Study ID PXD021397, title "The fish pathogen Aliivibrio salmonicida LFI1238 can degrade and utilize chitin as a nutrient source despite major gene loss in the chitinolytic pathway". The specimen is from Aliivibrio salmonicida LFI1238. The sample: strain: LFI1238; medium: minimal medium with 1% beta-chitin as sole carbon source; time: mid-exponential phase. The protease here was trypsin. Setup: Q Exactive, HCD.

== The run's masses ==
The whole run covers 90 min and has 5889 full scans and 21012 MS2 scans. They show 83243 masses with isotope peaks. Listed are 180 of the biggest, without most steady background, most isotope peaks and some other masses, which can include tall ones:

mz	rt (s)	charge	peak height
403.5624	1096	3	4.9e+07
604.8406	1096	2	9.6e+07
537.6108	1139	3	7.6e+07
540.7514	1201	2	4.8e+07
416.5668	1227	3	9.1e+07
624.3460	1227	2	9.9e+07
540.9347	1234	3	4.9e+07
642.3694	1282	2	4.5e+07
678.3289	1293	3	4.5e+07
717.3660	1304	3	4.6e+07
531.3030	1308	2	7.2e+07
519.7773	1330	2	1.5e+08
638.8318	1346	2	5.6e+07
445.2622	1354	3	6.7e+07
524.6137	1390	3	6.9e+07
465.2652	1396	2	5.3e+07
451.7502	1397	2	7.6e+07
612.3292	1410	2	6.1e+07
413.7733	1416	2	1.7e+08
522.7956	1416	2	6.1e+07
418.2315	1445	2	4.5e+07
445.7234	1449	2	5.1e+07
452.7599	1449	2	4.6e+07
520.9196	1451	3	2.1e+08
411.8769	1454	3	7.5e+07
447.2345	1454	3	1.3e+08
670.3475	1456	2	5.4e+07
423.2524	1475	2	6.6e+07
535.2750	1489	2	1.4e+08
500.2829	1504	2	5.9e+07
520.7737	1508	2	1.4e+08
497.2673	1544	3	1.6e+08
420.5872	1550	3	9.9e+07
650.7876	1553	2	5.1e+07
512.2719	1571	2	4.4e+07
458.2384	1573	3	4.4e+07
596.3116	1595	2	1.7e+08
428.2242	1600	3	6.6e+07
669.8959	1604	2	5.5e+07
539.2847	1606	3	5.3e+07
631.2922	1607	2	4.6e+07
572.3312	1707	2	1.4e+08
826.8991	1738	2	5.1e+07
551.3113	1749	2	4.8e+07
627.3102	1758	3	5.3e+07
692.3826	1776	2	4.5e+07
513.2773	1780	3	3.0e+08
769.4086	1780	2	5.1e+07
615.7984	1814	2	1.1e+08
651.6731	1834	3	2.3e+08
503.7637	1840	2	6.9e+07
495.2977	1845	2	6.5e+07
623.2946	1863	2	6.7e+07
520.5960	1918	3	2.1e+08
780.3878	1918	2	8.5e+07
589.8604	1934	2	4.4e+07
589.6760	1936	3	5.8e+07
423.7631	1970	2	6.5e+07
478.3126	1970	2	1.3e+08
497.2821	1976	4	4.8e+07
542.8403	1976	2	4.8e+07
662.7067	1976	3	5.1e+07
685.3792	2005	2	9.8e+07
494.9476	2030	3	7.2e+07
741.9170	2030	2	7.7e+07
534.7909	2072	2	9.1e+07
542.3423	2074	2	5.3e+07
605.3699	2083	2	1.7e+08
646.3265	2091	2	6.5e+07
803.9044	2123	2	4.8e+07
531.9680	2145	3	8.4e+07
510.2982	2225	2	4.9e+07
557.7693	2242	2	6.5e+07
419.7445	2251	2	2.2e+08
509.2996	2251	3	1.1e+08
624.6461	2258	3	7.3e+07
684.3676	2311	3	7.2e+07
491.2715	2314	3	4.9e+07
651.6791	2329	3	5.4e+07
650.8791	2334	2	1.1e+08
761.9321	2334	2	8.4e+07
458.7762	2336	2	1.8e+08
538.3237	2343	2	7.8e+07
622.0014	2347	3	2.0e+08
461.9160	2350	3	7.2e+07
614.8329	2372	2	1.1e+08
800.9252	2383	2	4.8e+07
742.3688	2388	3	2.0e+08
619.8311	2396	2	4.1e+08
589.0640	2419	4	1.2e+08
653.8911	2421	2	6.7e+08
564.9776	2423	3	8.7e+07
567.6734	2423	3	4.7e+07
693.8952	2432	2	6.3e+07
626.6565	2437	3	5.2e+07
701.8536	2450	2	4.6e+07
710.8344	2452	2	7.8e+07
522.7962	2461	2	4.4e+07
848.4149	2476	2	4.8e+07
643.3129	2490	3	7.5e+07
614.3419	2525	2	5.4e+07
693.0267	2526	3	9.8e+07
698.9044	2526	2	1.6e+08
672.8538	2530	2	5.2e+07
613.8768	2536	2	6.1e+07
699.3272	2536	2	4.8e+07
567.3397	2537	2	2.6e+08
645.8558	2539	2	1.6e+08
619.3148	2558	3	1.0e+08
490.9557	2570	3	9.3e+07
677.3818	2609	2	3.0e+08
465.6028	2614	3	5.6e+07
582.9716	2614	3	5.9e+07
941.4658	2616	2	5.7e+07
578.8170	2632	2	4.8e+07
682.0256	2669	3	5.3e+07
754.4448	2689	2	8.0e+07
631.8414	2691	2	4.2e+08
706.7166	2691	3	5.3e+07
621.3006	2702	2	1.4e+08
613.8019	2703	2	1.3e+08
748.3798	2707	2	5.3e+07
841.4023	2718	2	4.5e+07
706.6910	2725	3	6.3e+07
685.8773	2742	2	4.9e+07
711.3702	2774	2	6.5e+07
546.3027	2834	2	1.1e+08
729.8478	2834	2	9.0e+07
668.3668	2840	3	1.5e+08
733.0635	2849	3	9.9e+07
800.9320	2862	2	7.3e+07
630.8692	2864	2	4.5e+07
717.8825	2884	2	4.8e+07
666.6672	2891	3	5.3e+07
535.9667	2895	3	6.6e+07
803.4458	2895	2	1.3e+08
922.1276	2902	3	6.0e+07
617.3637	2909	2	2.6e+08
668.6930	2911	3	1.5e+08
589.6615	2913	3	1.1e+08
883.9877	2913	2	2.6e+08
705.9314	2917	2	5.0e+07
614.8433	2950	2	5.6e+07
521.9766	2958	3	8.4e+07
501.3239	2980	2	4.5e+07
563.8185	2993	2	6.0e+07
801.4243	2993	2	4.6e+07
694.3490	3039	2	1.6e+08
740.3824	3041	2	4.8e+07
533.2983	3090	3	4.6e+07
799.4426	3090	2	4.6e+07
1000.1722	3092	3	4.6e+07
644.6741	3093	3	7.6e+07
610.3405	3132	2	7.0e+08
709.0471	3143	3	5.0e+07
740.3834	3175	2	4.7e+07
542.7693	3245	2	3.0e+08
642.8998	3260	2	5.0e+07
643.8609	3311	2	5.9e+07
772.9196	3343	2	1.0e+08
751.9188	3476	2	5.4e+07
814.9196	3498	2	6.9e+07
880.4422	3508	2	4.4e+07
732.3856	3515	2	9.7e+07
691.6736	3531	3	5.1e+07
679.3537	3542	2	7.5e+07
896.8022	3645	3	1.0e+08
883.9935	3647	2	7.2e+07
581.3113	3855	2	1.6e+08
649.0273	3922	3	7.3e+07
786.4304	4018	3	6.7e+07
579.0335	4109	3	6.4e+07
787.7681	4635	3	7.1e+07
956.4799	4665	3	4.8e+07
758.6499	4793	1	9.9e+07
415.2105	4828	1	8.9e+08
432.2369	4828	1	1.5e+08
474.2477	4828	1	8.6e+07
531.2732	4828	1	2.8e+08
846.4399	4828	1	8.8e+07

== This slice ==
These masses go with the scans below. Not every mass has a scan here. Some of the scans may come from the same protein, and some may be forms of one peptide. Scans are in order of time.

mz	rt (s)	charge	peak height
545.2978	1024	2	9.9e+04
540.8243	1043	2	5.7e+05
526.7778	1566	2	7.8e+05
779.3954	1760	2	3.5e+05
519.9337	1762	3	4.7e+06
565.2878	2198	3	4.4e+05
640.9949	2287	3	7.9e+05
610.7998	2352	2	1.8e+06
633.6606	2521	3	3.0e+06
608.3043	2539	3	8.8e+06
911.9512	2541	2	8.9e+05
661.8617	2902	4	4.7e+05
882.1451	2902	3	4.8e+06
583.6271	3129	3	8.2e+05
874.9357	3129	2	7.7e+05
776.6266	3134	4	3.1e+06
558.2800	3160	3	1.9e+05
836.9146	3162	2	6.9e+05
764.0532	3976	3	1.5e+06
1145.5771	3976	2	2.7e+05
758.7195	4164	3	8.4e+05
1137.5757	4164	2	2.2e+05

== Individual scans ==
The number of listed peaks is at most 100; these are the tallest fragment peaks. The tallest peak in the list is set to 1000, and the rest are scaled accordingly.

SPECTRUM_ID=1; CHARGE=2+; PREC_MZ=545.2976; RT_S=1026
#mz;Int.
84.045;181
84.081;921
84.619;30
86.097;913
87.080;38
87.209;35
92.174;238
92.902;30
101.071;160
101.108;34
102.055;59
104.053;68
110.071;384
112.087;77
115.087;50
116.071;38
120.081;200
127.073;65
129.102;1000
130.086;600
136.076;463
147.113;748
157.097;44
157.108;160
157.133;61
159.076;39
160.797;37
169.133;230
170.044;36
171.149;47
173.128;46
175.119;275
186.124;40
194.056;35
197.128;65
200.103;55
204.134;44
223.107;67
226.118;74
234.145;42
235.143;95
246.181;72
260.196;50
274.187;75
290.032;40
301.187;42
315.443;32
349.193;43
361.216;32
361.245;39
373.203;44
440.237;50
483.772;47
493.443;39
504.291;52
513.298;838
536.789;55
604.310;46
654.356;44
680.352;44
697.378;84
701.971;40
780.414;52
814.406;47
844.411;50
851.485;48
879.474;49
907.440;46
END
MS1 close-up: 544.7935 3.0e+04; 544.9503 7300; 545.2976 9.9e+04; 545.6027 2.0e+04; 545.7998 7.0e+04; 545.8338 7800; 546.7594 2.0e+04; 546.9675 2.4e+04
Peptide: RPWLSGM[Oxidation]VK 0.98
From: CheW-like protein (VSAL_I2284, B6EJB4)
Annotation: 84.081 -> immonium K-NH3; 86.097 -> immonium L/I; 101.108 -> immonium K; 104.053 -> immonium M; 112.087 -> immonium R-NH3; 129.102 -> y(1)-H2O; 130.086 -> y(1)-NH3; 147.113 -> y(1); 246.181 -> y(2); 349.193 -> b(6)^2+; 440.237 -> b(3); 513.298 -> p-CH4SO^2+; 536.789 -> p-NH3^2+; 680.352 -> b(6)-NH3; 697.378 -> b(6); 780.414 -> b(7)-CH4SO; 844.411 -> b(7)

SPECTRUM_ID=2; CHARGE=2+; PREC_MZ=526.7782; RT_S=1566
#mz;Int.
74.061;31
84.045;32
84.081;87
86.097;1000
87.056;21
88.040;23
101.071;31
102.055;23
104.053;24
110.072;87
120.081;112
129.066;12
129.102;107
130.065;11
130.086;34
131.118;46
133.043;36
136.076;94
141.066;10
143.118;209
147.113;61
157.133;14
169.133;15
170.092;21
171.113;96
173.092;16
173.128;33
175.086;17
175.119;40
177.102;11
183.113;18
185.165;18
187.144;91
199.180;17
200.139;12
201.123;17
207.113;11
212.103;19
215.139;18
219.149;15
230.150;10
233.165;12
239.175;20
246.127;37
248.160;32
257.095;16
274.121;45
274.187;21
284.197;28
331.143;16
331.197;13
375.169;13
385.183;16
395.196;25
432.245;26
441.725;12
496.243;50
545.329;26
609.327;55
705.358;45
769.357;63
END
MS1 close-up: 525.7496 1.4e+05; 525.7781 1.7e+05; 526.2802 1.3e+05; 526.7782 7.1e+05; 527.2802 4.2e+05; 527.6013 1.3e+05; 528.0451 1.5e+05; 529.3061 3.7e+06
Peptide: GLIC[Carbamidomethyl]LTM[Oxidation]TK 0.99
From: 3,4-dihydroxy-2-butanone 4-phosphate synthase (ribBA, B6EI98)
Annotation: 74.061 -> immonium T; 84.081 -> immonium K-NH3; 86.097 -> immonium L/I; 104.053 -> immonium M; 129.102 -> y(1)-H2O; 130.086 -> y(1)-NH3; 133.043 -> immonium C(cam); 143.118 -> a(2); 147.113 -> y(1); 171.113 -> b(2); 187.144 -> int. LT-CO; 215.139 -> int. LT; 230.150 -> y(2)-H2O; 246.127 -> int. IC[Carbamidomethyl]-CO; 248.160 -> y(2); 274.121 -> int. IC[Carbamidomethyl]; 284.197 -> b(3); 331.197 -> y(3)-CH4SO; 375.169 -> int. C[Carbamidomethyl]LT; 385.183 -> y(6)^2+; 395.196 -> y(3); 432.245 -> y(4)-CH4SO; 441.725 -> y(7)^2+; 496.243 -> y(4); 545.329 -> y(5)-CH4SO; 609.327 -> y(5); 705.358 -> y(6)-CH4SO; 769.357 -> y(6)

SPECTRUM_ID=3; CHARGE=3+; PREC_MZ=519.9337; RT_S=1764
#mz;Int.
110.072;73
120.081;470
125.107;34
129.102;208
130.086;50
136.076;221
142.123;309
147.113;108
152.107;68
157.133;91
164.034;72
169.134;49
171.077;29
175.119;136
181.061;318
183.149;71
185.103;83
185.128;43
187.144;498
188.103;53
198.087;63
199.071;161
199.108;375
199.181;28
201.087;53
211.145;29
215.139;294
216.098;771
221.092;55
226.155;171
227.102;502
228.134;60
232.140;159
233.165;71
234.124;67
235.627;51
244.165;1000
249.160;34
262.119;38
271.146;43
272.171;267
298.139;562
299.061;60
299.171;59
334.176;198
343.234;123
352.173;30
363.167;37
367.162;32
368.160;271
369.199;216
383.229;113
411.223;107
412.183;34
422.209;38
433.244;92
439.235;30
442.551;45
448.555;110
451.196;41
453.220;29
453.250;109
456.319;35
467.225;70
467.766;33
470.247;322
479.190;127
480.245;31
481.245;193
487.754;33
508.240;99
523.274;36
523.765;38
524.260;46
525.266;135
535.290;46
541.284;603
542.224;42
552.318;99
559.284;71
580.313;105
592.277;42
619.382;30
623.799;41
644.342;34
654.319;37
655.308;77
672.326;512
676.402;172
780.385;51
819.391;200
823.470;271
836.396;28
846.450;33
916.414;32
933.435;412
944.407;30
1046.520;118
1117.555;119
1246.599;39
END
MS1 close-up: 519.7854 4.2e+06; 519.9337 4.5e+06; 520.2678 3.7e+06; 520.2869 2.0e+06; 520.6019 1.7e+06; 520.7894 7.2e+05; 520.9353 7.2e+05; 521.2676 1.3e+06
Peptide: ITPEAINFMATHGR 0.99
From: 3,4-dihydroxy-2-butanone 4-phosphate synthase (ribBA, B6EI98)
Annotation: 110.072 -> immonium H; 120.081 -> immonium F; 175.119 -> y(1); 185.103 -> y(3)^2+; 187.144 -> a(2); 215.139 -> b(2); 232.140 -> y(2); 235.627 -> y(4)^2+; 271.146 -> y(5)^2+; 298.139 -> int. PEA; 299.171 -> int. AIN; 352.173 -> y(3)-NH3; 369.199 -> y(3); 411.223 -> int. PEAI; 448.555 -> y(12)^3+; 453.220 -> y(4)-NH3; 467.225 -> y(8)^2+; 470.247 -> y(4); 523.274 -> y(5)-H2O; 523.765 -> y(9)^2+; 524.260 -> y(5)-NH3; 525.266 -> int. PEAIN; 541.284 -> y(5); 559.284 -> y(10)^2+; 623.799 -> y(11)^2+; 654.319 -> y(6)-H2O; 672.326 -> y(6); 819.391 -> y(7); 916.414 -> y(8)-NH3; 933.435 -> y(8); 1046.520 -> y(9); 1117.555 -> y(10); 1246.599 -> y(11)

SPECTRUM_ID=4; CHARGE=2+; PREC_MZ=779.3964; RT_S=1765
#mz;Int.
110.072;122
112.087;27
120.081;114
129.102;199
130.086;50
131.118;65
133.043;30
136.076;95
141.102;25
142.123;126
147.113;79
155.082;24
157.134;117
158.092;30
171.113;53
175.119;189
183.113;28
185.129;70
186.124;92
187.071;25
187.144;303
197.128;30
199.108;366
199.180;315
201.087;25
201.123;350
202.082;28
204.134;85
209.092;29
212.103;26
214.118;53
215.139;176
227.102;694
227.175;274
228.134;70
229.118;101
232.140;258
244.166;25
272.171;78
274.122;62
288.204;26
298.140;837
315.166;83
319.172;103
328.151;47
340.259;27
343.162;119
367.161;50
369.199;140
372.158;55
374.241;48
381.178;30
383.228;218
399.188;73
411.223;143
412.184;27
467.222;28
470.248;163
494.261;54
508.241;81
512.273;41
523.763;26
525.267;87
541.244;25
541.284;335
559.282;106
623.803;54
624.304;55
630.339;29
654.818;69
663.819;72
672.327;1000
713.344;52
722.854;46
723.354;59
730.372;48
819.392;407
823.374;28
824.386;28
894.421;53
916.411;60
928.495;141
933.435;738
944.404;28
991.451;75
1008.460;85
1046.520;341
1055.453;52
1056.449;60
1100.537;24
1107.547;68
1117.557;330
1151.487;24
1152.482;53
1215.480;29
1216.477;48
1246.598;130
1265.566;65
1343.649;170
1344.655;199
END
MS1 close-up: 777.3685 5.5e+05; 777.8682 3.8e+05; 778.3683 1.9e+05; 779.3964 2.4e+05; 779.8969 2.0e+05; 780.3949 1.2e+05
Same neutral mass as scan 3, in a different charge state and at about the same time. The peaks in common include scan 3's y(8), y(8)^2+, y(9), y(9)^2+, y(10), y(10)^2+, y(11) and y(11)^2+.
Peptide: ITPEAINFMATHGR 0.99
From: 3,4-dihydroxy-2-butanone 4-phosphate synthase (ribBA, B6EI98)
Annotation: 110.072 -> immonium H; 112.087 -> immonium R-NH3; 120.081 -> immonium F; 157.134 -> int. AI-CO; 158.092 -> y(1)-NH3; 171.113 -> int. TP-CO; 175.119 -> y(1); 185.129 -> int. AI; 187.144 -> a(2); 197.128 -> b(2)-H2O; 199.108 -> int. TP; 201.087 -> int. EA; 209.092 -> int. PE-H2O; 215.139 -> b(2); 227.102 -> int. PE; 228.134 -> int. IN; 232.140 -> y(2); 298.140 -> int. PEA; 328.151 -> int. TPE; 369.199 -> y(3); 399.188 -> int. TPEA; 411.223 -> int. PEAI; 467.222 -> y(8)^2+; 470.248 -> y(4); 494.261 -> b(5)-H2O; 512.273 -> b(5); 523.763 -> y(9)^2+; 525.267 -> int. PEAIN; 541.284 -> y(5); 559.282 -> y(10)^2+; 623.803 -> y(11)^2+; 624.304 -> y(11)^2+ isotope; 654.818 -> b(12)-H2O^2+; 672.327 -> y(6); 722.854 -> y(13)^2+; 723.354 -> y(13)^2+ isotope; 819.392 -> y(7); 916.411 -> y(8)-NH3; 933.435 -> y(8); 1046.520 -> y(9); 1100.537 -> y(10)-NH3; 1117.557 -> y(10); 1246.598 -> y(11); 1343.649 -> y(12); 1344.655 -> y(12) isotope

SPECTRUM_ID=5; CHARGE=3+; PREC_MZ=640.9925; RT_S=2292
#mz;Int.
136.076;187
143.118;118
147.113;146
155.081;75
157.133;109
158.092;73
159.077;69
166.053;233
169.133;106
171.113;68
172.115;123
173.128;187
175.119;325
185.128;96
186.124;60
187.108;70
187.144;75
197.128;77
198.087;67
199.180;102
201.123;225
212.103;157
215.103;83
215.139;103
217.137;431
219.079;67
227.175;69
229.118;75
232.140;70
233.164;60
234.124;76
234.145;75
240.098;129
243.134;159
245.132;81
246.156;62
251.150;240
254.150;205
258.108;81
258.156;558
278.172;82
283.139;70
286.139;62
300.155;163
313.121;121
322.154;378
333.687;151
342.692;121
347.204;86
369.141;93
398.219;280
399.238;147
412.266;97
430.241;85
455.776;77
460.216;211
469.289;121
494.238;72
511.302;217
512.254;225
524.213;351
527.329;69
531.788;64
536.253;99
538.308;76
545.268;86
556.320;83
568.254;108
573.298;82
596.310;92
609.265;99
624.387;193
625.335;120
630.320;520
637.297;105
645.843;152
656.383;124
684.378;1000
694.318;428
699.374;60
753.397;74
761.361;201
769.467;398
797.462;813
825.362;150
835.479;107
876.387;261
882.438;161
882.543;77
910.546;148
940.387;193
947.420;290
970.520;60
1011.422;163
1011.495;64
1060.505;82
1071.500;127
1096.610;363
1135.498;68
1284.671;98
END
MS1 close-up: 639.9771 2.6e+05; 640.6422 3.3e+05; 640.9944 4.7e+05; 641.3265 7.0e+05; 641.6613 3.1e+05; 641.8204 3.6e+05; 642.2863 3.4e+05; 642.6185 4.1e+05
Peptide: RVGVGSQILADMGISDM[Oxidation]R 0.99
From: 3,4-dihydroxy-2-butanone 4-phosphate synthase (ribBA, B6EI98)
Annotation: 158.092 -> y(1)-NH3; 175.119 -> y(1); 258.156 -> y(2)-CH4SO; 300.155 -> int. LAD; 322.154 -> y(2); 333.687 -> b(7)-H2O^2+; 342.692 -> b(7)^2+; 399.238 -> b(8)^2+; 412.266 -> b(4); 455.776 -> b(9)^2+; 460.216 -> y(4)-CH4SO; 469.289 -> b(5); 524.213 -> y(4); 538.308 -> b(6)-H2O; 556.320 -> b(6); 573.298 -> y(5)-CH4SO; 630.320 -> y(6)-CH4SO; 637.297 -> y(5); 656.383 -> a(7); 684.378 -> b(7); 694.318 -> y(6); 761.361 -> y(7)-CH4SO; 769.467 -> a(8); 797.462 -> b(8); 825.362 -> y(7); 876.387 -> y(8)-CH4SO; 910.546 -> b(9); 940.387 -> y(8); 947.420 -> y(9)-CH4SO; 1011.422 -> y(9); 1060.505 -> y(10)-CH4SO; 1096.610 -> b(11); 1284.671 -> b(13)

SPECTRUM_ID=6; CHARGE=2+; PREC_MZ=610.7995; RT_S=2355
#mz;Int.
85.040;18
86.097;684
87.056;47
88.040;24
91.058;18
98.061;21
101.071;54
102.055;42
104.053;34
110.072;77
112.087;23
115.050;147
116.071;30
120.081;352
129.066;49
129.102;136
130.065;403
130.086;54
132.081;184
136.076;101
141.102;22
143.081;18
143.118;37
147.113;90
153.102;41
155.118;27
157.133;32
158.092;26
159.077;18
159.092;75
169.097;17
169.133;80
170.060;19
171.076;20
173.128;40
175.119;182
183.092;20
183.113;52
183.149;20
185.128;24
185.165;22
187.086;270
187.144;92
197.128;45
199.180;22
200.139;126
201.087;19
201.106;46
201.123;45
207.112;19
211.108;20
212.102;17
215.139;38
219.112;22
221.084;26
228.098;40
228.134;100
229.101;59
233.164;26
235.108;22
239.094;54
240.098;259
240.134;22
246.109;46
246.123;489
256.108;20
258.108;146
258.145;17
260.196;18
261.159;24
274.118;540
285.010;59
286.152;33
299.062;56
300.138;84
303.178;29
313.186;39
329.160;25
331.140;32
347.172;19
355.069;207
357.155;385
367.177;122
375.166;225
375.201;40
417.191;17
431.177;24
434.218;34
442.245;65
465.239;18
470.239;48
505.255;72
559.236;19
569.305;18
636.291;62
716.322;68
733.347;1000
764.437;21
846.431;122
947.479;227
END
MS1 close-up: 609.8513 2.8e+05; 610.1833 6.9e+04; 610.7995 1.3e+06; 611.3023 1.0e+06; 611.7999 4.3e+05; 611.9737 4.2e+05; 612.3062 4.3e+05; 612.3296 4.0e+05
Peptide: SWTLPMAMQR 0.99
From: 3,4-dihydroxy-2-butanone 4-phosphate synthase (ribBA, B6EI98)
Annotation: 86.097 -> immonium L/I; 101.071 -> immonium Q; 104.053 -> immonium M; 112.087 -> immonium R-NH3; 158.092 -> y(1)-NH3; 159.092 -> immonium W; 175.119 -> y(1); 187.144 -> int. TL-CO; 197.128 -> int. TL-H2O; 201.106 -> int. PM-CO; 215.139 -> int. TL; 229.101 -> int. PM; 246.123 -> a(2); 256.108 -> b(2)-H2O; 274.118 -> b(2); 286.152 -> y(2)-NH3; 300.138 -> int. PMA; 303.178 -> y(2); 347.172 -> a(3); 357.155 -> b(3)-H2O; 367.177 -> y(6)^2+; 375.166 -> b(3); 417.191 -> y(3)-NH3; 431.177 -> int. PMAM; 434.218 -> y(3); 465.239 -> y(8)-H2O^2+; 470.239 -> b(4)-H2O; 505.255 -> y(4); 559.236 -> int. PMAMQ; 636.291 -> y(5); 716.322 -> y(6)-NH3; 733.347 -> y(6); 846.431 -> y(7); 947.479 -> y(8)

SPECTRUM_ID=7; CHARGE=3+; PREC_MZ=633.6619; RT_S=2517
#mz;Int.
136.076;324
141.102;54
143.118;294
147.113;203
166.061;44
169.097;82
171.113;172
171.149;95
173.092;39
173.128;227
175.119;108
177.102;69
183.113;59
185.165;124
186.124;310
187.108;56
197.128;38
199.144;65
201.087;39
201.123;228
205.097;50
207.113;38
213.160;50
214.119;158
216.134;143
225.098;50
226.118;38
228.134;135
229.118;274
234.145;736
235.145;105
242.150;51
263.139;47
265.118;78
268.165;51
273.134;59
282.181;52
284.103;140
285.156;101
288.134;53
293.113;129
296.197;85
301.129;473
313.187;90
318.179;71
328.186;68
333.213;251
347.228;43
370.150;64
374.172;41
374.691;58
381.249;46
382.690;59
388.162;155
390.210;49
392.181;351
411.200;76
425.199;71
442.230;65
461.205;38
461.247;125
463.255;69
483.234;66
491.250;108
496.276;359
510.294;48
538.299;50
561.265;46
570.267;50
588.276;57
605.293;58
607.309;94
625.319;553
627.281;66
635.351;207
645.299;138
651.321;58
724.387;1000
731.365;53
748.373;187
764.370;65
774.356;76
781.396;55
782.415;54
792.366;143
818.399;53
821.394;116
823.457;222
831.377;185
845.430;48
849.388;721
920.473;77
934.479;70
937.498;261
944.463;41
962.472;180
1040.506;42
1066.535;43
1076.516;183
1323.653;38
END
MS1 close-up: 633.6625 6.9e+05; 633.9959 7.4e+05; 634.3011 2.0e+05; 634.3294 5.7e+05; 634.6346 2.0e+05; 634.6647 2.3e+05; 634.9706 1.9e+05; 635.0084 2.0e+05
Peptide: YHSLSGFGLNVVEYVSK 0.99
From: 3,4-dihydroxy-2-butanone 4-phosphate synthase (ribBA, B6EI98)
Annotation: 136.076 -> immonium Y; 143.118 -> int. GL-CO; 147.113 -> y(1); 169.097 -> int. VS-H2O; 171.113 -> int. GL; 171.149 -> int. VV-CO; 173.128 -> int. SL-CO; 177.102 -> int. GF-CO; 183.113 -> int. SL-H2O; 186.124 -> int. NV-CO; 187.108 -> int. VS; 199.144 -> int. VV; 201.123 -> int. SL; 205.097 -> int. GF; 214.119 -> int. NV; 216.134 -> y(2)-H2O; 225.098 -> int. HS; 228.134 -> int. LN; 229.118 -> int. VE; 234.145 -> y(2); 235.145 -> int. YV-CO; 263.139 -> int. YV; 265.118 -> int. EY-CO; 273.134 -> a(2); 285.156 -> int. GLN; 293.113 -> int. EY; 301.129 -> b(2); 313.187 -> int. NVV; 318.179 -> int. FGL; 328.186 -> int. VVE; 333.213 -> y(3); 370.150 -> b(3)-H2O; 374.172 -> int. VEY-H2O; 388.162 -> b(3); 392.181 -> int. VEY; 425.199 -> b(8)^2+; 442.230 -> int. NVVE; 483.234 -> b(4)-H2O; 491.250 -> int. VVEY; 496.276 -> y(4); 570.267 -> b(5)-H2O; 588.276 -> b(5); 607.309 -> y(5)-H2O; 625.319 -> y(5); 645.299 -> b(6); 724.387 -> y(6); 764.370 -> a(7); 774.356 -> b(7)-H2O; 792.366 -> b(7); 821.394 -> a(8); 823.457 -> y(7); 831.377 -> b(8)-H2O; 849.388 -> b(8); 920.473 -> y(8)-NH3; 934.479 -> a(9); 937.498 -> y(8); 944.463 -> b(9)-H2O; 962.472 -> b(9); 1076.516 -> b(10)

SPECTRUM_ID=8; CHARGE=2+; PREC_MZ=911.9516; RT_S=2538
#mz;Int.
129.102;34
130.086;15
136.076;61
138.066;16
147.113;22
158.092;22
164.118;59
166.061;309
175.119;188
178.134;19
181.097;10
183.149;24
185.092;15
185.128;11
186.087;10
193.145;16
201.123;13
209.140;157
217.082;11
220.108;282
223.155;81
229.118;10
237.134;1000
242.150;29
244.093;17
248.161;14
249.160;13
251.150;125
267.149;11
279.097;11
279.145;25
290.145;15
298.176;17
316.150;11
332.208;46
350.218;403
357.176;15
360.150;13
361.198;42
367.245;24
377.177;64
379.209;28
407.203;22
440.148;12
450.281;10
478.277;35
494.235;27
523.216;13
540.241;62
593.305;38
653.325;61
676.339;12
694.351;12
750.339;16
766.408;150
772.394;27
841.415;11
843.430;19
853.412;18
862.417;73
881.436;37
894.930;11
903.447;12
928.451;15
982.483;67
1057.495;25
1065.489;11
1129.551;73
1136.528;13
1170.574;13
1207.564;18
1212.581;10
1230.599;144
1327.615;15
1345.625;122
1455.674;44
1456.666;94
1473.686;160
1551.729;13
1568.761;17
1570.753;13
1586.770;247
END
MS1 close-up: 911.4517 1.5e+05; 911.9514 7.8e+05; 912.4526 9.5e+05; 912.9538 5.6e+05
Peptide: VHLQDTFTDILYSDR 0.99
From: 3,4-dihydroxy-2-butanone 4-phosphate synthase (ribBA, B6EI98)
Annotation: 136.076 -> immonium Y; 158.092 -> y(1)-NH3; 175.119 -> y(1); 201.123 -> int. DI-CO; 209.140 -> a(2); 217.082 -> int. DT; 223.155 -> int. HL-CO; 229.118 -> int. DI; 237.134 -> b(2); 242.150 -> int. LQ; 244.093 -> int. QD; 251.150 -> int. HL; 290.145 -> y(2); 332.208 -> b(3)-H2O; 350.218 -> b(3); 357.176 -> int. LQD; 360.150 -> y(3)-NH3; 377.177 -> y(3); 379.209 -> int. HLQ; 450.281 -> a(4); 478.277 -> b(4); 494.235 -> int. HLQD; 523.216 -> y(4)-NH3; 540.241 -> y(4); 593.305 -> b(5); 653.325 -> y(5); 676.339 -> b(6)-H2O; 694.351 -> b(6); 766.408 -> y(6); 841.415 -> b(7); 853.412 -> y(14)-H2O^2+; 862.417 -> y(14)^2+; 881.436 -> y(7); 982.483 -> y(8); 1057.495 -> b(9); 1129.551 -> y(9); 1170.574 -> b(10); 1212.581 -> y(10)-H2O; 1230.599 -> y(10); 1327.615 -> y(11)-H2O; 1345.625 -> y(11); 1455.674 -> y(12)-H2O; 1456.666 -> y(12)-NH3; 1473.686 -> y(12); 1568.761 -> y(13)-H2O; 1586.770 -> y(13)

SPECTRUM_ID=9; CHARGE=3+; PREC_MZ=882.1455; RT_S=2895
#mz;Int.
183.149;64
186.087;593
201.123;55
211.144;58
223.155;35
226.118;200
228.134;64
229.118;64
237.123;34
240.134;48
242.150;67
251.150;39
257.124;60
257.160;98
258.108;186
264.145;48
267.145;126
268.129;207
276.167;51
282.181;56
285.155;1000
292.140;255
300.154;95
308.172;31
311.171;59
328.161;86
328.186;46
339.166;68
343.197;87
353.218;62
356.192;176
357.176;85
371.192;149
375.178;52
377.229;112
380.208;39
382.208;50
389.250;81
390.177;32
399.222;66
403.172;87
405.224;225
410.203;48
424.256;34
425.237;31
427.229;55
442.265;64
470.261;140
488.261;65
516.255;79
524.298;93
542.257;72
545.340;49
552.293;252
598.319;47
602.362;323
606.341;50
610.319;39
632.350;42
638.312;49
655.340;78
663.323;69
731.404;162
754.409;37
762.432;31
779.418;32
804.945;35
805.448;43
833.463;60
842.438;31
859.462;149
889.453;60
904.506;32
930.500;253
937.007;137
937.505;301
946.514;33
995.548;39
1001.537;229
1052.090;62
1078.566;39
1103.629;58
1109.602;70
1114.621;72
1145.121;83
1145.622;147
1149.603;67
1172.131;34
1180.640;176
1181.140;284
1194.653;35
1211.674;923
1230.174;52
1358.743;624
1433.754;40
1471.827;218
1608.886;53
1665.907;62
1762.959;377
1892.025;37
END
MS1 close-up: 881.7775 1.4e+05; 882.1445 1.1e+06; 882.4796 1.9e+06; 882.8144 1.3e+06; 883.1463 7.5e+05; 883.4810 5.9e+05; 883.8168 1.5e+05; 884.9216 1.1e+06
Peptide: NAVAADLVQPGHIFPLAAQEGGVLTR 0.99
From: 3,4-dihydroxy-2-butanone 4-phosphate synthase (ribBA, B6EI98)
Annotation: 183.149 -> int. PL-CO; 186.087 -> b(2); 201.123 -> int. DL-CO; 211.144 -> int. PL; 223.155 -> int. HI-CO; 226.118 -> int. QP; 228.134 -> int. VQ; 229.118 -> int. DL; 242.150 -> int. AVA; 251.150 -> int. HI; 257.160 -> a(3); 258.108 -> int. QE; 267.145 -> b(3)-H2O; 268.129 -> b(3)-NH3; 276.167 -> y(2); 282.181 -> int. PLA; 285.155 -> b(3); 292.140 -> int. PGH; 300.154 -> int. ADL; 308.172 -> int. GHI; 328.186 -> int. DLV; 339.166 -> b(4)-NH3; 353.218 -> int. PLAA; 356.192 -> b(4); 357.176 -> int. VAAD; 371.192 -> int. AADL; 382.208 -> int. VQPG; 389.250 -> y(3); 399.222 -> int. ADLV; 405.224 -> int. PGHI; 410.203 -> b(5)-NH3; 427.229 -> b(5); 542.257 -> b(6); 545.340 -> y(5); 552.293 -> int. PGHIF; 602.362 -> y(6); 606.341 -> y(12)^2+; 610.319 -> int. PLAAQE; 638.312 -> b(7)-NH3; 655.340 -> b(7); 731.404 -> y(7); 754.409 -> b(8); 804.945 -> y(15)^2+; 805.448 -> y(15)^2+ isotope; 833.463 -> y(16)^2+; 842.438 -> y(8)-NH3; 859.462 -> y(8); 930.500 -> y(9); 937.007 -> y(18)-H2O^2+; 937.505 -> y(18)-NH3^2+; 995.548 -> y(19)^2+; 1001.537 -> y(10); 1052.090 -> y(20)^2+; 1109.602 -> y(21)^2+; 1114.621 -> y(11); 1145.121 -> y(22)^2+; 1145.622 -> y(22)^2+ isotope; 1172.131 -> y(23)-NH3^2+; 1180.640 -> y(23)^2+; 1181.140 -> y(23)^2+ isotope; 1194.653 -> y(12)-NH3; 1211.674 -> y(12); 1230.174 -> y(24)^2+; 1358.743 -> y(13); 1433.754 -> b(14); 1471.827 -> y(14); 1608.886 -> y(15); 1665.907 -> y(16); 1762.959 -> y(17)

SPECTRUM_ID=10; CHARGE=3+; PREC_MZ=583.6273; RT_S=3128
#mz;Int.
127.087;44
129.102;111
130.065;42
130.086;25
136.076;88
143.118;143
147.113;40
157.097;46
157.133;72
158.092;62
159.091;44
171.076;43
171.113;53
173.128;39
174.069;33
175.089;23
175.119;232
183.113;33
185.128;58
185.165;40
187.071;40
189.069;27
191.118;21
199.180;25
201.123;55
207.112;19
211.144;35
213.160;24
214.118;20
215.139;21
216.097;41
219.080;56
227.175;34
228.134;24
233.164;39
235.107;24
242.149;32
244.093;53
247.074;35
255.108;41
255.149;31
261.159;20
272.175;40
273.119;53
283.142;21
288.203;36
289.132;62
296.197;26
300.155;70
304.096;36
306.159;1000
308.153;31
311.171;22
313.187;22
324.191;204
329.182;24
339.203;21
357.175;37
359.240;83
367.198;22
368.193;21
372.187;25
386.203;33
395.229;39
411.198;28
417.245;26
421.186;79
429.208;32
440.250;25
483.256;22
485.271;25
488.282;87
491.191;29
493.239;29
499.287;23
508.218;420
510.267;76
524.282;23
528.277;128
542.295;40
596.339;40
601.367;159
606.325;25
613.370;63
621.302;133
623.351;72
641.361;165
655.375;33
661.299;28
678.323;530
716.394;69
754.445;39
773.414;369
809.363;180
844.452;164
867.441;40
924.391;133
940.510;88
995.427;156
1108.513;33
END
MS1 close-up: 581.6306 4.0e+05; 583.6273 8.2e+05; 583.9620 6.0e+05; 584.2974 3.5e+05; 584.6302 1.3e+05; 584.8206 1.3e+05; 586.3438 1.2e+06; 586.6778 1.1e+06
Peptide: VGVGSQILADMGISDMR 0.99
From: 3,4-dihydroxy-2-butanone 4-phosphate synthase (ribBA, B6EI98)
Annotation: 129.102 -> a(2); 143.118 -> int. GI-CO; 157.097 -> b(2); 157.133 -> int. LA-CO; 158.092 -> y(1)-NH3; 171.113 -> int. GI; 173.128 -> int. IS-CO; 175.119 -> y(1); 183.113 -> int. IS-H2O; 185.128 -> int. LA; 187.071 -> int. AD; 189.069 -> int. MG; 199.180 -> int. IL-CO; 201.123 -> int. IS; 214.118 -> int. GVG; 216.097 -> int. SQ; 219.080 -> int. DM-CO; 227.175 -> int. IL; 242.149 -> int. QI; 247.074 -> int. DM; 255.108 -> int. GSQ-H2O; 273.119 -> int. GSQ; 289.132 -> y(2)-NH3; 300.155 -> int. LAD; 304.096 -> int. DMG; 306.159 -> y(2); 311.171 -> int. SQI-H2O; 313.187 -> b(4); 329.182 -> int. SQI; 372.187 -> int. VGSQ; 386.203 -> int. GSQI; 421.186 -> y(3); 491.191 -> y(4)-NH3; 508.218 -> y(4); 510.267 -> b(6)-H2O; 528.277 -> b(6); 613.370 -> a(7); 621.302 -> y(5); 623.351 -> b(7)-H2O; 641.361 -> b(7); 661.299 -> y(6)-NH3; 678.323 -> y(6); 754.445 -> b(8); 809.363 -> y(7); 924.391 -> y(8); 940.510 -> b(10); 995.427 -> y(9); 1108.513 -> y(10)

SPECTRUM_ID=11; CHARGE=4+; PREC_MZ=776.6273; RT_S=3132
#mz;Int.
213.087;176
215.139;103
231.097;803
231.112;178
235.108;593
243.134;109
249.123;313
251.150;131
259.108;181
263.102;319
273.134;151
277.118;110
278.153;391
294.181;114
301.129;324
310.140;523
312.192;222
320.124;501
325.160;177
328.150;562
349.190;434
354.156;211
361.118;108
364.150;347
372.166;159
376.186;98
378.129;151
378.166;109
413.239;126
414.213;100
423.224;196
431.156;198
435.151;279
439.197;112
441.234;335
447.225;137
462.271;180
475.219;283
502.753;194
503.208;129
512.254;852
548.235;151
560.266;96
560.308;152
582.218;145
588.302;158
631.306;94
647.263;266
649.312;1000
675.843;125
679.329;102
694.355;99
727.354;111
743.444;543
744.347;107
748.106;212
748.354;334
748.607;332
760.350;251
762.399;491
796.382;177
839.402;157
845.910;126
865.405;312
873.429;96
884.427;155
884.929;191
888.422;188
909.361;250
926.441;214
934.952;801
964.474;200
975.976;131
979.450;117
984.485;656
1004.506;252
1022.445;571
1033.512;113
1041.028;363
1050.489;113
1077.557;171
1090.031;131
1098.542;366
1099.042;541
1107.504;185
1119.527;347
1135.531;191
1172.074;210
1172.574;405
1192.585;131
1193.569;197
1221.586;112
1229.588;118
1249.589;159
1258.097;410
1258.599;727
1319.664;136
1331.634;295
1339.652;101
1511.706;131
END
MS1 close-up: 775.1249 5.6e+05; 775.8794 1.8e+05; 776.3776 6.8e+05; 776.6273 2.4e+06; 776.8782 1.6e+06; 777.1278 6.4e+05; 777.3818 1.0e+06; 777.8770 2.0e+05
Peptide: LPTEFGDFDLVTYRDTIDNQLHYAMK as its M+1 isotope 0.98
From: 3,4-dihydroxy-2-butanone 4-phosphate synthase (ribBA, B6EI98)
Annotation: 213.087 -> int. TE-H2O; 215.139 -> int. TI; 231.097 -> int. TE; 235.108 -> int. YA; 249.123 -> int. EF-CO; 251.150 -> int. LH; 259.108 -> int. EF-H2O; 263.102 -> int. DF; 273.134 -> int. HY-CO; 277.118 -> int. EF; 278.153 -> y(2); 294.181 -> b(3)-H2O; 301.129 -> int. HY; 310.140 -> int. PTE-H2O; 312.192 -> b(3); 320.124 -> int. FGD; 325.160 -> y(5)^2+; 328.150 -> int. PTE; 349.190 -> y(3); 372.166 -> int. HYA; 376.186 -> int. FDL; 378.129 -> int. DFD; 378.166 -> int. TEF; 413.239 -> a(4); 414.213 -> int. LHY; 423.224 -> b(4)-H2O; 435.151 -> int. GDFD; 441.234 -> b(4); 475.219 -> int. PTEF; 502.753 -> y(8)^2+; 503.208 -> int. HYAM; 512.254 -> y(4); 560.266 -> y(9)^2+; 560.308 -> a(5); 588.302 -> b(5); 647.263 -> int. PTEFGD; 649.312 -> y(5); 694.355 -> y(17)^3+; 748.106 -> y(25)^4+; 748.354 -> y(25)^4+ isotope; 748.607 -> y(25)^4+ 2nd isotope; 760.350 -> b(7); 762.399 -> y(6); 873.429 -> y(7)-NH3; 884.427 -> y(14)^2+; 884.929 -> y(14)^2+ isotope; 926.441 -> y(15)-NH3^2+; 934.952 -> y(15)^2+; 975.976 -> y(16)-NH3^2+; 984.485 -> y(16)^2+; 1004.506 -> y(8); 1022.445 -> b(9); 1041.028 -> y(17)^2+; 1090.031 -> y(18)-NH3^2+; 1098.542 -> y(18)^2+; 1099.042 -> y(18)^2+ isotope; 1119.527 -> y(9); 1135.531 -> b(10); 1172.074 -> y(19)^2+; 1172.574 -> y(19)^2+ isotope; 1229.588 -> y(20)^2+; 1249.589 -> y(21)-NH3^2+; 1258.097 -> y(21)^2+; 1258.599 -> y(21)^2+ isotope; 1331.634 -> y(22)^2+

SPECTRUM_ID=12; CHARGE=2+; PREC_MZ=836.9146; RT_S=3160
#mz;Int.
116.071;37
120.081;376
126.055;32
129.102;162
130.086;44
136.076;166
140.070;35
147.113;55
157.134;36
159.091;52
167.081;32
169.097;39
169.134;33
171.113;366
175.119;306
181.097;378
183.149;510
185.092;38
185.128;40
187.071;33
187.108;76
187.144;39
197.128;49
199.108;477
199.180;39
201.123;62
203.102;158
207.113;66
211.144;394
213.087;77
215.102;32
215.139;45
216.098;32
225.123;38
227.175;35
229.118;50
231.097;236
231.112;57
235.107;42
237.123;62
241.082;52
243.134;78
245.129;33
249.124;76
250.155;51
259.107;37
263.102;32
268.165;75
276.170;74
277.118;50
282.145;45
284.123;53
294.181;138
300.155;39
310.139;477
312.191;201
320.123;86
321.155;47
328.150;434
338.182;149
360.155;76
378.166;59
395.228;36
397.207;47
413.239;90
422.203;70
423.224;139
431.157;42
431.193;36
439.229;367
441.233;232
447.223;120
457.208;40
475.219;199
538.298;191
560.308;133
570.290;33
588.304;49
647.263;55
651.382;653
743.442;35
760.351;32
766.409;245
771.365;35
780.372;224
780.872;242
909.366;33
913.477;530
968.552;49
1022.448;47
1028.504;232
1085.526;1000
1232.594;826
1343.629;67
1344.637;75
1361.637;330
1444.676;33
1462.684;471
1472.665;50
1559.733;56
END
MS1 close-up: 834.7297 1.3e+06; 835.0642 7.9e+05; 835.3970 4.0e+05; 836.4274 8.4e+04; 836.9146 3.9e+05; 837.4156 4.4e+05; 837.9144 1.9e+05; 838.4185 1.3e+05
Peptide: LPTEFGDFDLVTYR 0.99
From: 3,4-dihydroxy-2-butanone 4-phosphate synthase (ribBA, B6EI98)
Annotation: 120.081 -> immonium F; 136.076 -> immonium Y; 171.113 -> int. PT-CO; 175.119 -> y(1); 181.097 -> int. PT-H2O; 183.149 -> a(2); 199.108 -> int. PT; 201.123 -> int. VT; 203.102 -> int. TE-CO; 211.144 -> b(2); 213.087 -> int. TE-H2O; 229.118 -> int. DL; 231.097 -> int. TE; 235.107 -> int. DF-CO; 249.124 -> int. EF-CO; 259.107 -> int. EF-H2O; 263.102 -> int. DF; 277.118 -> int. EF; 294.181 -> b(3)-H2O; 310.139 -> int. PTE-H2O; 312.191 -> b(3); 320.123 -> int. FGD; 321.155 -> y(2)-NH3; 328.150 -> int. PTE; 338.182 -> y(2); 360.155 -> int. TEF-H2O; 378.166 -> int. TEF; 413.239 -> a(4); 422.203 -> y(3)-NH3; 423.224 -> b(4)-H2O; 439.229 -> y(3); 441.233 -> b(4); 475.219 -> int. PTEF; 538.298 -> y(4); 560.308 -> a(5); 570.290 -> b(5)-H2O; 588.304 -> b(5); 647.263 -> int. PTEFGD; 651.382 -> y(5); 760.351 -> b(7); 766.409 -> y(6); 771.365 -> y(13)-H2O^2+; 780.372 -> y(13)^2+; 780.872 -> y(13)^2+ isotope; 913.477 -> y(7); 1022.448 -> b(9); 1028.504 -> y(8); 1085.526 -> y(9); 1232.594 -> y(10); 1343.629 -> y(11)-H2O; 1344.637 -> y(11)-H2O isotope; 1361.637 -> y(11); 1444.676 -> y(12)-H2O; 1462.684 -> y(12); 1559.733 -> y(13)

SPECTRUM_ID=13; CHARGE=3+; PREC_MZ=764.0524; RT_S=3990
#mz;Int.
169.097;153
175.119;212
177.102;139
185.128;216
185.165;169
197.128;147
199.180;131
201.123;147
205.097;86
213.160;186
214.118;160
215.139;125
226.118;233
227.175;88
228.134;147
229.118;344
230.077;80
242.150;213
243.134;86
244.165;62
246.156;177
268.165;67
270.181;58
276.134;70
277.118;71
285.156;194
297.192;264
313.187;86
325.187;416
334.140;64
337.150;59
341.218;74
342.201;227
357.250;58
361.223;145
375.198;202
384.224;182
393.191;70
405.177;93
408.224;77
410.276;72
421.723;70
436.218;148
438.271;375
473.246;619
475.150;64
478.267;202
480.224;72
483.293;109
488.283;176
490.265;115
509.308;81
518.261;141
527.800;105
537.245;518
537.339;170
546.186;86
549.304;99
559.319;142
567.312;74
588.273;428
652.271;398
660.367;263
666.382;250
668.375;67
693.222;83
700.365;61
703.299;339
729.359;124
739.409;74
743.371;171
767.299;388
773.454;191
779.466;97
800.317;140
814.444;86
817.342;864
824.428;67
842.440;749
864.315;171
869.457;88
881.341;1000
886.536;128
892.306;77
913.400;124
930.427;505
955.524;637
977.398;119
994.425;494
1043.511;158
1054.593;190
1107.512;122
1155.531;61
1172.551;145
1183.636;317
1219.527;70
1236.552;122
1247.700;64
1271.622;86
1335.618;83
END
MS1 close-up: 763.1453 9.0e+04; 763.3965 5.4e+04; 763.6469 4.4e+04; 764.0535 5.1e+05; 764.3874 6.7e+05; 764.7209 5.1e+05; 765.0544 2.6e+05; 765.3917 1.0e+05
Peptide: LAGFEPAGVIVEILNDDGSM[Oxidation]AR 0.99
From: 3,4-dihydroxy-2-butanone 4-phosphate synthase (ribBA, B6EI98)
Annotation: 175.119 -> y(1); 185.128 -> b(2); 226.118 -> int. PAG; 228.134 -> int. AGV; 242.150 -> b(3); 246.156 -> y(2); 270.181 -> int. GVI; 276.134 -> int. AGF; 325.187 -> int. PAGV; 334.140 -> int. GFE; 341.218 -> int. ILN; 342.201 -> int. IVE; 393.191 -> y(3); 405.177 -> int. AGFE; 438.271 -> int. PAGVI; 473.246 -> y(5)-CH4SO; 480.224 -> y(4); 490.265 -> a(5); 518.261 -> b(5); 537.245 -> y(5); 537.339 -> int. PAGVIV; 588.273 -> y(6)-CH4SO; 652.271 -> y(6); 703.299 -> y(7)-CH4SO; 743.371 -> b(8); 767.299 -> y(7); 814.444 -> a(9); 817.342 -> y(8)-CH4SO; 824.428 -> b(9)-H2O; 842.440 -> b(9); 864.315 -> y(8)-NH3; 881.341 -> y(8); 930.427 -> y(9)-CH4SO; 955.524 -> b(10); 977.398 -> y(9)-NH3; 994.425 -> y(9); 1043.511 -> y(10)-CH4SO; 1054.593 -> b(11); 1107.512 -> y(10); 1172.551 -> y(11)-CH4SO; 1183.636 -> b(12); 1219.527 -> y(11)-NH3; 1236.552 -> y(11); 1271.622 -> y(12)-CH4SO; 1335.618 -> y(12)

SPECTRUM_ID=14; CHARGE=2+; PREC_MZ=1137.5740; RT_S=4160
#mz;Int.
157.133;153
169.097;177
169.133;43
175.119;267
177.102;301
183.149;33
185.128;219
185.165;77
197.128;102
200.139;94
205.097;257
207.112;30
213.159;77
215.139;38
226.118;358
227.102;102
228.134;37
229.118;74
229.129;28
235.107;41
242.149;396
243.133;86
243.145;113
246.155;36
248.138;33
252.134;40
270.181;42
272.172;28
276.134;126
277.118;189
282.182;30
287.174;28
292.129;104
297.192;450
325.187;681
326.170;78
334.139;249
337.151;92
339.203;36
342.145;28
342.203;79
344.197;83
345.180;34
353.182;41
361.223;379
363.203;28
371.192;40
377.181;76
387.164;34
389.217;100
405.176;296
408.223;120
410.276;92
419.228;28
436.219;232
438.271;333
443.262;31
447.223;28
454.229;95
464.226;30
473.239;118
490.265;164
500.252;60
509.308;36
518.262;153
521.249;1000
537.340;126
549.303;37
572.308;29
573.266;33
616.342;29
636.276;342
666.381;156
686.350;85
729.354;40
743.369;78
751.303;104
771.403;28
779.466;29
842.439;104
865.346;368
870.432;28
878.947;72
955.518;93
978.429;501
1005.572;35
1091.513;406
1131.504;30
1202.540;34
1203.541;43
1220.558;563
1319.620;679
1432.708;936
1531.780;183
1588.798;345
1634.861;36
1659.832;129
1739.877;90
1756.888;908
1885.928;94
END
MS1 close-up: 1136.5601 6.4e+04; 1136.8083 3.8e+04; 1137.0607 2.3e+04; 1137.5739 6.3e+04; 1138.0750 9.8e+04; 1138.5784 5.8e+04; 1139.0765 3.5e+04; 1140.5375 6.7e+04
Against scan 13, the neutral mass is about 16.00 Da lighter. Recurring here: that scan's b(2), b(3), b(5), b(8), b(9), b(10), y(1) and y(2). Shifted by that mass: that scan's y(4) to 464.226, y(5) to 521.249, y(6) to 636.276, y(7) to 751.303, y(8) to 865.346.
Peptide: LAGFEPAGVIVEILNDDGSMAR 0.99
From: 3,4-dihydroxy-2-butanone 4-phosphate synthase (ribBA, B6EI98)
Annotation: 157.133 -> a(2); 169.097 -> int. PA; 175.119 -> y(1); 177.102 -> int. GF-CO; 185.128 -> b(2); 185.165 -> int. VI-CO; 200.139 -> int. LN-CO; 205.097 -> int. GF; 213.159 -> int. VI; 215.139 -> int. EI-CO; 226.118 -> int. PAG; 227.102 -> int. EP; 228.134 -> int. LN; 229.118 -> int. VE; 229.129 -> y(2)-NH3; 242.149 -> b(3); 243.133 -> int. EI; 246.155 -> y(2); 270.181 -> int. GVI; 276.134 -> int. AGF; 277.118 -> int. FE; 325.187 -> int. PAGV; 334.139 -> int. GFE; 342.203 -> int. IVE; 361.223 -> a(4); 389.217 -> b(4); 405.176 -> int. AGFE; 438.271 -> int. PAGVI; 464.226 -> y(4); 490.265 -> a(5); 500.252 -> b(5)-H2O; 518.262 -> b(5); 521.249 -> y(5); 537.340 -> int. PAGVIV; 636.276 -> y(6); 686.350 -> b(7); 743.369 -> b(8); 751.303 -> y(7); 842.439 -> b(9); 865.346 -> y(8); 870.432 -> y(17)-NH3^2+; 878.947 -> y(17)^2+; 955.518 -> b(10); 978.429 -> y(9); 1091.513 -> y(10); 1202.540 -> y(11)-H2O; 1203.541 -> y(11)-H2O isotope; 1220.558 -> y(11); 1319.620 -> y(12); 1432.708 -> y(13); 1531.780 -> y(14); 1588.798 -> y(15); 1659.832 -> y(16); 1756.888 -> y(17); 1885.928 -> y(18)

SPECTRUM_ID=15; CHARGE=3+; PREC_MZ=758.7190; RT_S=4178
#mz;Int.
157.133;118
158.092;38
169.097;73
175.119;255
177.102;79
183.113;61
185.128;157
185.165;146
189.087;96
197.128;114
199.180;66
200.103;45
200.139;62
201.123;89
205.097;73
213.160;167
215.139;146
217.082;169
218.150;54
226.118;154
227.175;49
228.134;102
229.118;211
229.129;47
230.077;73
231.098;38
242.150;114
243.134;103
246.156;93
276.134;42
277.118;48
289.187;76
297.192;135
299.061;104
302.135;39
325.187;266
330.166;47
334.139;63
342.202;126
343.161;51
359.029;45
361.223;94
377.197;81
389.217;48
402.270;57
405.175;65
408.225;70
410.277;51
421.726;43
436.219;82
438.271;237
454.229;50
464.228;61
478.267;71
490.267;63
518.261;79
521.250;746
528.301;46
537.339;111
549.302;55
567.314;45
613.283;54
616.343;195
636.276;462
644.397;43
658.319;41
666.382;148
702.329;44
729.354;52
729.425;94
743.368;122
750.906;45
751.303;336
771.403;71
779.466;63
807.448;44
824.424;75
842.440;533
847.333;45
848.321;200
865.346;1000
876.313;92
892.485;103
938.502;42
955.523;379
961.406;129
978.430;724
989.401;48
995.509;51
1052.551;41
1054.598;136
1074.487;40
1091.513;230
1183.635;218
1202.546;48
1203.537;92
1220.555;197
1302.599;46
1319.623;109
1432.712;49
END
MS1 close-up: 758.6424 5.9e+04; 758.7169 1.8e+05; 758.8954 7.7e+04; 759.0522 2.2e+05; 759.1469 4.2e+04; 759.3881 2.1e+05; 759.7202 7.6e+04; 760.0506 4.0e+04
The same neutral mass as scan 14, in a different charge state and at about the same time. Recurring here: that scan's y(6), y(7), y(8), y(9), y(10), y(11), y(12) and y(13).
Peptide: LAGFEPAGVIVEILNDDGSMAR 0.99
From: 3,4-dihydroxy-2-butanone 4-phosphate synthase (ribBA, B6EI98)
Annotation: 157.133 -> a(2); 158.092 -> y(1)-NH3; 169.097 -> int. PA; 175.119 -> y(1); 177.102 -> int. GF-CO; 185.128 -> b(2); 185.165 -> int. VI-CO; 199.180 -> int. IL-CO; 200.139 -> int. LN-CO; 201.123 -> int. VE-CO; 205.097 -> int. GF; 213.160 -> int. VI; 215.139 -> int. EI-CO; 226.118 -> int. PAG; 227.175 -> int. IL; 228.134 -> int. LN; 229.118 -> int. VE; 229.129 -> y(2)-NH3; 230.077 -> int. ND; 242.150 -> b(3); 243.134 -> int. EI; 246.156 -> y(2); 276.134 -> int. AGF; 277.118 -> int. FE; 325.187 -> int. PAGV; 334.139 -> int. GFE; 342.202 -> int. IVE; 343.161 -> int. LND; 361.223 -> a(4); 377.197 -> y(3); 389.217 -> b(4); 405.175 -> int. AGFE; 438.271 -> int. PAGVI; 464.228 -> y(4); 490.267 -> a(5); 518.261 -> b(5); 521.250 -> y(5); 537.339 -> int. PAGVIV; 636.276 -> y(6); 743.368 -> b(8); 751.303 -> y(7); 824.424 -> b(9)-H2O; 842.440 -> b(9); 847.333 -> y(8)-H2O; 848.321 -> y(8)-NH3; 865.346 -> y(8); 955.523 -> b(10); 961.406 -> y(9)-NH3; 978.430 -> y(9); 1054.598 -> b(11); 1074.487 -> y(10)-NH3; 1091.513 -> y(10); 1183.635 -> b(12); 1202.546 -> y(11)-H2O; 1203.537 -> y(11)-NH3; 1220.555 -> y(11); 1302.599 -> y(12)-NH3; 1319.623 -> y(12); 1432.712 -> y(13)

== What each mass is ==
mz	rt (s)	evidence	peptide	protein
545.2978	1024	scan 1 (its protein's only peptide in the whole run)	RPWLSGM[Oxidation]VK	CheW-like protein (B6EJB4) (rests on one peptide)
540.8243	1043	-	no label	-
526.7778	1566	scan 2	GLIC[Carbamidomethyl]LTM[Oxidation]TK	ribBA
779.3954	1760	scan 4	ITPEAINFMATHGR	ribBA
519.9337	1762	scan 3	ITPEAINFMATHGR	ribBA
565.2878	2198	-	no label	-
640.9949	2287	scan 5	RVGVGSQILADMGISDM[Oxidation]R	ribBA
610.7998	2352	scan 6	SWTLPMAMQR	ribBA
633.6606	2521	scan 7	YHSLSGFGLNVVEYVSK	ribBA
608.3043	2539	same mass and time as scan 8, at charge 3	VHLQDTFTDILYSDR	ribBA
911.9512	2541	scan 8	VHLQDTFTDILYSDR	ribBA
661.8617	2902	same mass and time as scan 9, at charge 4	NAVAADLVQPGHIFPLAAQEGGVLTR	ribBA
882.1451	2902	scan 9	NAVAADLVQPGHIFPLAAQEGGVLTR	ribBA
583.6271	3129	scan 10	VGVGSQILADMGISDMR	ribBA
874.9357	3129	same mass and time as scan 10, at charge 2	VGVGSQILADMGISDMR	ribBA
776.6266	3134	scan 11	LPTEFGDFDLVTYRDTIDNQLHYAMK as its M+1 isotope	ribBA
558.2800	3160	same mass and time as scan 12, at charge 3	LPTEFGDFDLVTYR	ribBA
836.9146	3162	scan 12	LPTEFGDFDLVTYR	ribBA
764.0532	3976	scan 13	LAGFEPAGVIVEILNDDGSM[Oxidation]AR	ribBA
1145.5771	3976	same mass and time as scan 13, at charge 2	LAGFEPAGVIVEILNDDGSM[Oxidation]AR	ribBA
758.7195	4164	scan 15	LAGFEPAGVIVEILNDDGSMAR	ribBA
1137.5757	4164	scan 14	LAGFEPAGVIVEILNDDGSMAR	ribBA

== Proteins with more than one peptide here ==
- Scans 2, 3, 4, 5, 6, 7, 8, 9, 10, 11, 12, 13, 14 and 15: 11 peptides of 3,4-dihydroxy-2-butanone 4-phosphate synthase (ribBA, B6EI98). These scans cover residues 40-62, 115-140, 153-174, 214-239, 252-266, 271-280, 327-344 and 353-369 of its 369 residues.